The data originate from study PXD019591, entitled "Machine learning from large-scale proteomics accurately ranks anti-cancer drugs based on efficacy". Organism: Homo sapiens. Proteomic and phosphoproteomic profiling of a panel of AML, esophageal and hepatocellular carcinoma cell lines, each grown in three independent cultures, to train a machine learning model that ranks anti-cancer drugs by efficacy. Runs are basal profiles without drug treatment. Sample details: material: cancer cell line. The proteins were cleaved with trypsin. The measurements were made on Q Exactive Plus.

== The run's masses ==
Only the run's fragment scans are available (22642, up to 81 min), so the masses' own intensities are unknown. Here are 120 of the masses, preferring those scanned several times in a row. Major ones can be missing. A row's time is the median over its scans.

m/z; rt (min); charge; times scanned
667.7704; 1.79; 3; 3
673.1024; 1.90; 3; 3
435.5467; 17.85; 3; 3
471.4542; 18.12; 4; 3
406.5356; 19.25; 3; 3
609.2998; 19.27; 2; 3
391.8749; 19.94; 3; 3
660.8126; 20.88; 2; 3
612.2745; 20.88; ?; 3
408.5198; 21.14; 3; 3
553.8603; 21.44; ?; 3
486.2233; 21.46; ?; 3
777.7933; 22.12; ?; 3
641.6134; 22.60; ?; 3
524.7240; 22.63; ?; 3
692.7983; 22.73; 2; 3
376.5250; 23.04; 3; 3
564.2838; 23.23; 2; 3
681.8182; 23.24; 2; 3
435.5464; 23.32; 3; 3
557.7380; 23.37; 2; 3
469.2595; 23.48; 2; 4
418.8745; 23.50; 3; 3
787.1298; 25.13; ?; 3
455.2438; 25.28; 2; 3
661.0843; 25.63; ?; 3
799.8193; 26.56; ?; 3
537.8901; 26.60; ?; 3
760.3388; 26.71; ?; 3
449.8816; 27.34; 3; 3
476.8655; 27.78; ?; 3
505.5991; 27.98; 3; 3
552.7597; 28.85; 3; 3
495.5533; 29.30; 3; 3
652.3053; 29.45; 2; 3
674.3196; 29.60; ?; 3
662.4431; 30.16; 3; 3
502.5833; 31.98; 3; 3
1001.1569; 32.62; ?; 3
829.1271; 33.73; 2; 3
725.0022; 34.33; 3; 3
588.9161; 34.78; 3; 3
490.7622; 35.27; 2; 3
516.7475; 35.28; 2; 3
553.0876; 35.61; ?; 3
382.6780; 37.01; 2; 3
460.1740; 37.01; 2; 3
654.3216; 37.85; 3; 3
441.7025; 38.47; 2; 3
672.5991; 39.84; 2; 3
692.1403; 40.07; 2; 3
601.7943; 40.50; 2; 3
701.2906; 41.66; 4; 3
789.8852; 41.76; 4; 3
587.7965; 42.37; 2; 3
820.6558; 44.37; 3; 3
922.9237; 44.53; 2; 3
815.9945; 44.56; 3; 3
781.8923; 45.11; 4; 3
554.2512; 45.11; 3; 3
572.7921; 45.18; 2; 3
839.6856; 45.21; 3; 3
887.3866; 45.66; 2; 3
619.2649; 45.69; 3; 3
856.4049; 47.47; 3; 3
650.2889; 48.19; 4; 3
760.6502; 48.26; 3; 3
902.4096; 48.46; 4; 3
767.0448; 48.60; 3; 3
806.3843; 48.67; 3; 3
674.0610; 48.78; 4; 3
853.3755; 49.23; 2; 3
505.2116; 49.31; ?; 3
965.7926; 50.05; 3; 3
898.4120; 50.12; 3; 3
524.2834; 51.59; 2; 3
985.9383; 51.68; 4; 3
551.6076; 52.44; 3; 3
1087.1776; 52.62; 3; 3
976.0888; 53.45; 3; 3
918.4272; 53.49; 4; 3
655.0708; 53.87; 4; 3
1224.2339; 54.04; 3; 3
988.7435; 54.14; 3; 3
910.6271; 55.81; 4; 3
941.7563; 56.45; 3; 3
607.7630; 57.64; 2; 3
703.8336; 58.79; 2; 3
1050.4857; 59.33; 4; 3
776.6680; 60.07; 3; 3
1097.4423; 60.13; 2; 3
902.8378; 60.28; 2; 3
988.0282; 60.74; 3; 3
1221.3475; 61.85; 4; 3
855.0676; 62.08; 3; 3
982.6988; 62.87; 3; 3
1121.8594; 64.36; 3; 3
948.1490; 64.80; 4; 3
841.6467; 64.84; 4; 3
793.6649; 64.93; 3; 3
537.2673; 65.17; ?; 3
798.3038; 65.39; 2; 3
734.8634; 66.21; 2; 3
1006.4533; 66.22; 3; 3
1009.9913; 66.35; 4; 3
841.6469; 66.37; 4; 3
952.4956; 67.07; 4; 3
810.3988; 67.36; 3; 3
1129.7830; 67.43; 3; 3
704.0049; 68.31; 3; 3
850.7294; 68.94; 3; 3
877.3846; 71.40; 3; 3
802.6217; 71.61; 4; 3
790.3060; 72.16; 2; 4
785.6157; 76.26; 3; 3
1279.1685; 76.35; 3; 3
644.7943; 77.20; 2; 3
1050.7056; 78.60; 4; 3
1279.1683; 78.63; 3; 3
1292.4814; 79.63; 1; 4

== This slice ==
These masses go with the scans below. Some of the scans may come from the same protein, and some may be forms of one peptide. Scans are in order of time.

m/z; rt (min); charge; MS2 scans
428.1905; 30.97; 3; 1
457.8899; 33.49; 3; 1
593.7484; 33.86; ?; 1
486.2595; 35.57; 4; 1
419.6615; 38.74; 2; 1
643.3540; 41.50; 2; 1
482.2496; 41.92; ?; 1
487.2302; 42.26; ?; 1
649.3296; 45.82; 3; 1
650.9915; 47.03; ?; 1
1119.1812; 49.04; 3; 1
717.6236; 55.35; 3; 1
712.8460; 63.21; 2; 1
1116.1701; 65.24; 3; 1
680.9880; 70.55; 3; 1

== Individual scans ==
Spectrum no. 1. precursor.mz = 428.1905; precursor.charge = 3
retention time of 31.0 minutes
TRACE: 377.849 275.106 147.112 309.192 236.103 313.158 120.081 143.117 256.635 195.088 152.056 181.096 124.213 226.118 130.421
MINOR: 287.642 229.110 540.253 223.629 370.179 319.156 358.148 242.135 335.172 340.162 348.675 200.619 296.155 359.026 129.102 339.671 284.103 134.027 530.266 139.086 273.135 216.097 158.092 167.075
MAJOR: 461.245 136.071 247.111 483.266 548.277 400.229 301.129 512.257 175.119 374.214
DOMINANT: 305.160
Ions assigned: {"158.092": "y1-NH3+", "175.119": "y1+", "273.135": "a2+", "301.129": "b2+", "319.156": "b6-H3PO4++", "358.148": "b3+", "374.214": "y3+", "461.245": "y4+", "530.266": "y5-H2O+", "540.253": "b5-H3PO4+", "548.277": "y5+"}
Ranked matches:
#1 YHGLS[Phospho]PSSQAR [99%]
Source protein: ATP-dependent DNA helicase Q4 (RECQL4, O94761)

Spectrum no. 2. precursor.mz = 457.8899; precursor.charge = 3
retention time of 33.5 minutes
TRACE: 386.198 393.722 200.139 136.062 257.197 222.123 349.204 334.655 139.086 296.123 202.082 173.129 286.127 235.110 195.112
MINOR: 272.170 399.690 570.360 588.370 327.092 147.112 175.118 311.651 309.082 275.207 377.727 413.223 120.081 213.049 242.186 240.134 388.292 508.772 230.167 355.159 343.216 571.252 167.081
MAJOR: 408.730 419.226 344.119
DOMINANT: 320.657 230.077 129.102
Ions assigned: {"120.081": "immonium F", "129.102": "y1-H2O+", "147.112": "y1+", "230.167": "y4++", "240.134": "b2-H2O+", "257.197": "y2-H2O+", "275.207": "y2+", "343.216": "y6++", "344.119": "b5++", "355.159": "b3-H2O+", "377.727": "y7-H3PO4++", "388.292": "y3+", "508.772": "y9-H3PO4++", "570.360": "y5-H2O+", "588.370": "y5+"}
Ranked matches:
#1 EKDFS[Phospho]PEALKK [99%]
Source protein: Eukaryotic translation initiation factor 3 subunit H (EIF3H, O15372)

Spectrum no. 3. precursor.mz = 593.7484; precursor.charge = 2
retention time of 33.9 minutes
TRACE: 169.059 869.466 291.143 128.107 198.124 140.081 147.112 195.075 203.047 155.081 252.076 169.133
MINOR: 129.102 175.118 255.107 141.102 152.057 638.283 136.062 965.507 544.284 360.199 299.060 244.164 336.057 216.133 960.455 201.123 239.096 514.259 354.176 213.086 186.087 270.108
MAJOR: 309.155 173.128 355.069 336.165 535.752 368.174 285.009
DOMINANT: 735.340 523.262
Ions assigned: {"169.059": "b2-NH3+", "175.118": "y1+", "186.087": "b2+", "213.086": "internal PD", "255.107": "b3-H3PO4+", "336.057": "b3-NH3+", "354.176": "b4-H3PO4+", "360.199": "y3+", "368.174": "y6++", "523.262": "y4+", "638.283": "y5+", "735.340": "y6+", "960.455": "y9-H3PO4+"}
Ranked matches:
#1 QGS[Phospho]VPDYGQR [99%]
Source protein: ATP-dependent DNA helicase Q4 (RECQL4, O94761)

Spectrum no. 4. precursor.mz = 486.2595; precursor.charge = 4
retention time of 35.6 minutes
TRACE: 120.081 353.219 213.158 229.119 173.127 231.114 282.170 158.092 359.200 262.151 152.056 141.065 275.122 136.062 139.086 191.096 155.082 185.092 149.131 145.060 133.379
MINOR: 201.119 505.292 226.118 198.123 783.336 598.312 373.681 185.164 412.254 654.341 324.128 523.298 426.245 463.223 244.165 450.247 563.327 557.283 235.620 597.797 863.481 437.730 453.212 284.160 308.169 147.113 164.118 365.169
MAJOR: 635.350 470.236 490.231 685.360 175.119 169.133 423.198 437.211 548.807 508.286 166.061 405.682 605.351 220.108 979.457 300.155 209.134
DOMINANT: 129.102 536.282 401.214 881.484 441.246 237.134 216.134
Ions assigned: {"158.092": "y1-NH3+", "175.119": "y1+", "185.164": "internal LV-CO", "198.123": "internal SK-H2O", "213.158": "internal LV", "216.134": "internal SK", "229.119": "internal DL", "235.620": "y4-H3PO4++", "237.134": "b2+", "284.160": "internal PVS", "300.155": "internal ADL", "308.169": "b3+", "324.128": "internal HAD", "401.214": "y3+", "412.254": "internal SKPV", "423.198": "b4+", "437.211": "internal HADL", "441.246": "y8-H3PO4++", "470.236": "y4-H3PO4+", "490.231": "y8++", "505.292": "y9-H3PO4++", "508.286": "a5+", "536.282": "b5+", "548.807": "y10-H3PO4++", "597.797": "y10++", "605.351": "y11-H3PO4++", "635.350": "b6+", "654.341": "y11++", "685.360": "y6-H3PO4+", "783.336": "y6+", "881.484": "y8-H3PO4+", "979.457": "y8+"}
Ranked matches:
#1 VHADLVISKPVSKS[Phospho]PER [99%]
Source protein: AT-rich interactive domain-containing protein 4B (ARID4B, Q4LE39)

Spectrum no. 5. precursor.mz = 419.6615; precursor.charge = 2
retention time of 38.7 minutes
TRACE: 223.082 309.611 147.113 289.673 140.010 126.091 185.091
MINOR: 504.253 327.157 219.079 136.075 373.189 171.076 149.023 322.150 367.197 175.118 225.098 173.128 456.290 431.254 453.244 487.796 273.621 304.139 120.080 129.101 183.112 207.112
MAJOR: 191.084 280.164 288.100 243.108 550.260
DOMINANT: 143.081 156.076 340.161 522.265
Ions assigned: {"156.076": "y1+", "185.091": "internal PS", "191.084": "a2+", "219.079": "b2+", "225.098": "y2-H2O+", "243.108": "y2+", "288.100": "b3-H3PO4+", "322.150": "y3-H2O+", "327.157": "y6-H3PO4++", "340.161": "y3+", "453.244": "y4+", "522.265": "y5-H3PO4+"}
Ranked matches:
#1 SMS[Phospho]LPSH [99%]
Source protein: Transmembrane gamma-carboxyglutamic acid protein 4 (PRRG4, Q9BZD6)

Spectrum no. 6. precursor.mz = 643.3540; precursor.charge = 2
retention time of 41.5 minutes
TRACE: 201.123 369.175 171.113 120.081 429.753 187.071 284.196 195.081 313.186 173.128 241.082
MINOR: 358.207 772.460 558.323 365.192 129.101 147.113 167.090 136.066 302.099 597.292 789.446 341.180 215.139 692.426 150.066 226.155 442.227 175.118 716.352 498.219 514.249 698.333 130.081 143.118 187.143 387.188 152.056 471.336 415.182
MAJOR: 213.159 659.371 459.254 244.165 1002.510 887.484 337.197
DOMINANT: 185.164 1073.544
Ions assigned: {"129.101": "y1-H2O+", "143.118": "a2+", "147.113": "y1+", "171.113": "b2+", "201.123": "y2-NH3+", "284.196": "b3+", "514.249": "b5+", "698.333": "b7+", "772.460": "y7+", "887.484": "y8+", "1002.510": "y9+"}
Ranked matches:
#1 GILDDSPKEIAK [90%]
Source protein: F-box only protein 8 (FBXO8, Q9NRD0)

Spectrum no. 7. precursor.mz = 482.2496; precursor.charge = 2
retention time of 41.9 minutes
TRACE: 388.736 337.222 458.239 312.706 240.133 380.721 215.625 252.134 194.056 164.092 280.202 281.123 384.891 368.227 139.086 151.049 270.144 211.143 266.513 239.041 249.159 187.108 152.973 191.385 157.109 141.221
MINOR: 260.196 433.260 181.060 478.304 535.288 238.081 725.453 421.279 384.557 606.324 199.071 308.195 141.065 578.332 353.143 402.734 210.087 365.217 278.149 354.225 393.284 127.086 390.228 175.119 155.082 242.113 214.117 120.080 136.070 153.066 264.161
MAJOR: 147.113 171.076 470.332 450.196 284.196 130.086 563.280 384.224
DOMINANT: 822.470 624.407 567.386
Ions assigned: {"127.086": "internal GP-CO", "130.086": "y1-NH3+", "141.065": "b2-H3PO4+", "147.113": "y1+", "155.082": "internal GP", "211.143": "internal PL", "239.041": "b2+", "242.113": "b3-H3PO4+", "252.134": "internal GPP", "260.196": "y2+", "284.196": "y5++", "308.195": "internal PPL", "312.706": "y6++", "354.225": "y7-H2O++", "365.217": "internal GPPL", "421.279": "internal PPLI", "433.260": "precursor-H3PO4++", "470.332": "y4+", "567.386": "y5+", "606.324": "b7-H3PO4+", "624.407": "y6+", "725.453": "y7+"}
Ranked matches:
#1 AS[Phospho]TGPPLIK [99%]
Source protein: Pleckstrin homology domain-containing family A member 2 (PLEKHA2, Q9HB19)

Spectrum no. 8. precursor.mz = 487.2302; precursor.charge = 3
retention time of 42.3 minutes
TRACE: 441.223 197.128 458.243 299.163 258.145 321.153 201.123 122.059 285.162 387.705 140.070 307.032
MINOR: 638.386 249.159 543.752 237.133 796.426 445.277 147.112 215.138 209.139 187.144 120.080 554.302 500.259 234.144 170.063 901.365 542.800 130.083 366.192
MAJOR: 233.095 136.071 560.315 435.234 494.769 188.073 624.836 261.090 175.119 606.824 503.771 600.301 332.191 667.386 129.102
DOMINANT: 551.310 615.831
Ions assigned: {"175.119": "y1+", "187.144": "internal IT-CO", "197.128": "internal IT-H2O", "215.138": "internal IT", "233.095": "a2+", "261.090": "b2+", "321.153": "y2-NH3+", "387.705": "y6-H3PO4++", "435.234": "y3+", "494.769": "y8-H3PO4++", "543.752": "y8++", "551.310": "y9-H3PO4++", "600.301": "y9++", "615.831": "y10-H3PO4++"}
Ranked matches:
#1 MEITIRNS[Phospho]PYR [98%]
Source protein: Cyclin-dependent kinase 11A (CDK11A, Q9UQ88) (or a close relative)

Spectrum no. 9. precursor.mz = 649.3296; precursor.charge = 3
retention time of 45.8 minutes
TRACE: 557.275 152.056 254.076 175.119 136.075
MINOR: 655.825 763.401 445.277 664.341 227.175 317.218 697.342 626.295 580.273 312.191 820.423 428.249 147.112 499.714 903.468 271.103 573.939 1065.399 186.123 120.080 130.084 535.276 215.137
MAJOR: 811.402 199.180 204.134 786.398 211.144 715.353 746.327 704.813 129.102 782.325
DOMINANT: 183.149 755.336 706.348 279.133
Ions assigned: {"129.102": "y1-H2O+", "130.084": "y1-NH3+", "147.112": "y1+", "183.149": "internal IP-CO", "186.123": "y2-H2O+", "199.180": "a2+", "204.134": "y2+", "211.144": "internal IP", "215.137": "internal IT", "227.175": "b2+", "312.191": "internal PIT", "317.218": "y3+", "428.249": "y4-NH3+", "445.277": "y4+", "573.939": "y16+++", "655.825": "y13-H3PO4++", "704.813": "y13++", "706.348": "y14-H3PO4++", "746.327": "y14-H2O++", "755.336": "y14++", "786.398": "y7+"}
Ranked matches:
#1 LIPITGGNARS[Phospho]PEDQLGK [90%]
Source protein: Protein TASOR (TASOR, Q9UK61)

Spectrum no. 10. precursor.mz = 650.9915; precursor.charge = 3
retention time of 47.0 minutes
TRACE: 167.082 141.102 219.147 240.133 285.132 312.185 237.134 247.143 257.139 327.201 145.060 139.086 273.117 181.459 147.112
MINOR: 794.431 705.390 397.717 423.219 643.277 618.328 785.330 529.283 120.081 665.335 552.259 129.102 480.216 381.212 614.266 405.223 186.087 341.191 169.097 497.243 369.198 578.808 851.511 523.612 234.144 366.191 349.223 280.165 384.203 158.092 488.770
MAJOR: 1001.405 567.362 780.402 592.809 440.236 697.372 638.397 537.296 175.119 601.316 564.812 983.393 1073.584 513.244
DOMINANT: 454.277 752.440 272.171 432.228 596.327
Ions assigned: {"120.081": "immonium F", "141.102": "a2+", "158.092": "y1-NH3+", "169.097": "b2+", "175.119": "y1+", "369.198": "y3+", "384.203": "internal VHF", "397.717": "y8++", "405.223": "b4+", "432.228": "y9-H3PO4++", "440.236": "y4+", "488.770": "y10-H3PO4++", "513.244": "internal HFVE", "537.296": "y11-H3PO4++", "578.808": "b11-H3PO4++", "596.327": "y6+", "618.328": "precursor-H3PO4+++", "697.372": "y7+", "780.402": "b7+", "794.431": "y8+", "1073.584": "y11-H3PO4+"}
Ranked matches:
#1 APVHFVEPLS[Phospho]PTGVAGHR [99%]
Source protein: Calmodulin-regulated spectrin-associated protein 1 (CAMSAP1, Q5T5Y3)

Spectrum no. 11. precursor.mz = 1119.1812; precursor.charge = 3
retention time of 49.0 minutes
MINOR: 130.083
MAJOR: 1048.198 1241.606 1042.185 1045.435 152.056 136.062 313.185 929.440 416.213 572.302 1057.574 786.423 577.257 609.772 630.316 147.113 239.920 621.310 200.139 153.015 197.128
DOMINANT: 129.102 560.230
Ions assigned: {"129.102": "y1-H2O+", "147.113": "y1+", "200.139": "b2+", "313.185": "internal PSK", "416.213": "b4+", "572.302": "b6+", "786.423": "b8+", "1045.435": "y9-H3PO4+", "1057.574": "b11+"}
Ranked matches:
#1 KATDGVTLTGINQTGDQSLPSKPS[Phospho]SVS[Phospho]SYEK [10%]
#2 KATDGVTLTGINQTGDQSLPSKPSS[Phospho]VSS[Phospho]YEK [10%]
#3 KATDGVTLTGINQTGDQSLPSKPSSVS[Phospho]S[Phospho]YEK [10%]
#4 KATDGVTLTGINQTGDQSLPSKPS[Phospho]SVSS[Phospho]YEK [5%]
Source protein: Isoform 2 of Protein kinase C and casein kinase substrate in neurons protein 2 (PACSIN2, Q9UNF0-2), if the peptide is right

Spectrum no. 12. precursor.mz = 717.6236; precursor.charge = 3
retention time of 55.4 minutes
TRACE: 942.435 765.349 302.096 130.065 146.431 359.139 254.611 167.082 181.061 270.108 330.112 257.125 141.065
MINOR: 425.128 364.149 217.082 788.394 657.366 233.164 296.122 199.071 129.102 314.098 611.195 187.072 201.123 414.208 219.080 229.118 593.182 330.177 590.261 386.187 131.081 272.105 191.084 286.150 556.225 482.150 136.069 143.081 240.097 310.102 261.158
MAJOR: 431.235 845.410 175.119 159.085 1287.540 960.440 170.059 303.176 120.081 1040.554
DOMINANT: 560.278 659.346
Ions assigned: {"120.081": "immonium F", "131.081": "a2+", "141.065": "b2-H2O+", "175.119": "y1+", "187.072": "internal GE", "191.084": "internal SM-CO", "199.071": "internal SE-H2O", "201.123": "internal EV-CO", "217.082": "internal SE", "219.080": "internal SM", "229.118": "internal EV", "233.164": "internal FL-CO", "257.125": "internal QQ", "261.158": "internal FL", "272.105": "b3-H2O+", "286.150": "y2-NH3+", "302.096": "internal EDG", "303.176": "y2+", "330.177": "y5++", "359.139": "b4-H2O+", "364.149": "internal SEF", "386.187": "y6-NH3++", "414.208": "y3-NH3+", "431.235": "y3+", "560.278": "y4+", "659.346": "y5+", "788.394": "y6+", "845.410": "y7+", "942.435": "y8-H2O+", "960.440": "y8+", "1287.540": "y11-H3PO4+"}
Ranked matches:
#1 ASMSEFLES[Phospho]EDGEVEQQR [60%]
#2 AS[Phospho]MSEFLESEDGEVEQQR [25%]
#3 ASMS[Phospho]EFLESEDGEVEQQR [10%]
Source protein: Polycomb protein SUZ12 (SUZ12, Q15022)

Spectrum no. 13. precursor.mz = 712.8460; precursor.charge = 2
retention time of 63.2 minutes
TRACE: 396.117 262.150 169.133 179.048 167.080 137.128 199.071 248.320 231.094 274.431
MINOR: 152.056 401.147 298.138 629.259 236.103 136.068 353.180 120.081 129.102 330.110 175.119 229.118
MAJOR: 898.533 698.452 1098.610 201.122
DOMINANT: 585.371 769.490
Ions assigned: {"175.119": "y1+", "201.122": "a2+", "229.118": "b2+", "262.150": "y2+", "298.138": "b3-H3PO4+", "396.117": "b3+", "585.371": "y5+", "629.259": "b6-H3PO4+", "698.452": "y6+", "769.490": "y7+", "898.533": "y8+"}
Ranked matches:
#1 VES[Phospho]MEALPILSR [99%]
Source protein: Calmodulin-regulated spectrin-associated protein 1 (CAMSAP1, Q5T5Y3)

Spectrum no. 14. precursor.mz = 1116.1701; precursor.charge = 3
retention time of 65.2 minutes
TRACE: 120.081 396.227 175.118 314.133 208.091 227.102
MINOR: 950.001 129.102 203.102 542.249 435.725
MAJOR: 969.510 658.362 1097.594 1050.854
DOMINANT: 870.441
Ions assigned: {"120.081": "immonium F", "175.118": "y1+", "227.102": "internal PE", "314.133": "internal PES", "435.725": "y9++", "542.249": "internal PESLD", "658.362": "y7+", "870.441": "y9+", "950.001": "y18++", "969.510": "y10+", "1097.594": "y11+"}
Ranked matches:
#1 [Gln->pyro-Glu]-QQS[Phospho]TSSDRVSQT[Phospho]PESLDFLKVPDQGAAGVR [5%]
#2 [Gln->pyro-Glu]-QQSTS[Phospho]SDRVSQT[Phospho]PESLDFLKVPDQGAAGVR [5%]
#3 [Gln->pyro-Glu]-QQSTSS[Phospho]DRVSQT[Phospho]PESLDFLKVPDQGAAGVR [5%]
#4 [Gln->pyro-Glu]-QQSTSSDRVS[Phospho]QT[Phospho]PESLDFLKVPDQGAAGVR [5%]
Source protein: Unconventional myosin-Ie (MYO1E, Q12965), if the peptide is right

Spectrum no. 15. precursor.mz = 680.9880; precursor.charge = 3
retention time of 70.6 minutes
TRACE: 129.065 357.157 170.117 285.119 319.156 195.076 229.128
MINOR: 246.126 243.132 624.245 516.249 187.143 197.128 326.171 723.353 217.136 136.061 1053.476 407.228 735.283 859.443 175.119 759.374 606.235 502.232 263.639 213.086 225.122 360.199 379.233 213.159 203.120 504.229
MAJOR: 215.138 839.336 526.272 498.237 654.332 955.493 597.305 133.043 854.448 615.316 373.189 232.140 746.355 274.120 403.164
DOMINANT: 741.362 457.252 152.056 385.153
Ions assigned: none
Ranked matches: unassigned

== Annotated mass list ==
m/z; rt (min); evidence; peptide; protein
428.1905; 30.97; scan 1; YHGLS[Phospho]PSSQAR; RECQL4
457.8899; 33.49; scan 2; EKDFS[Phospho]PEALKK; EIF3H
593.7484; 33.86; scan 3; QGS[Phospho]VPDYGQR; RECQL4
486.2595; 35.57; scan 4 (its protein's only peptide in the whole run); VHADLVISKPVSKS[Phospho]PER; ARID4B (rests on one peptide)
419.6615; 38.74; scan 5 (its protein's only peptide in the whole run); SMS[Phospho]LPSH; PRRG4 (rests on one peptide)
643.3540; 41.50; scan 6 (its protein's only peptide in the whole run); GILDDSPKEIAK; FBXO8 (rests on one peptide)
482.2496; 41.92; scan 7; AS[Phospho]TGPPLIK; PLEKHA2
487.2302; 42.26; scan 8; MEITIRNS[Phospho]PYR; CDK11A (or a close relative)
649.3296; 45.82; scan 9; LIPITGGNARS[Phospho]PEDQLGK; TASOR
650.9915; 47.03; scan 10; APVHFVEPLS[Phospho]PTGVAGHR; CAMSAP1
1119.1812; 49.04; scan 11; KATDGVTLTGINQTGDQSLPSKPS[Phospho]SVS[Phospho]SYEK (only a guess); PACSIN2, if the peptide is right
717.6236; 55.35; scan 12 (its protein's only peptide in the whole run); ASMSEFLES[Phospho]EDGEVEQQR (site uncertain); SUZ12 (rests on one peptide)
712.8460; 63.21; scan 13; VES[Phospho]MEALPILSR; CAMSAP1
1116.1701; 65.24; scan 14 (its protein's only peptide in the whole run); [Gln->pyro-Glu]-QQS[Phospho]TSSDRVSQT[Phospho]PESLDFLKVPDQGAAGVR (only a guess); MYO1E, if the peptide is right (rests on one peptide)
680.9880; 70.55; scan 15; unknown; -

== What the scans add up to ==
- Scans 1 and 3: 2 peptides of ATP-dependent DNA helicase Q4 (RECQL4, O94761). These scans cover residues 99-108 and 319-329 of its 1208 residues.
- Scans 10 and 13: 2 peptides of Calmodulin-regulated spectrin-associated protein 1 (CAMSAP1, Q5T5Y3). These scans cover residues 1071-1088 and 1425-1436 of its 1602 residues.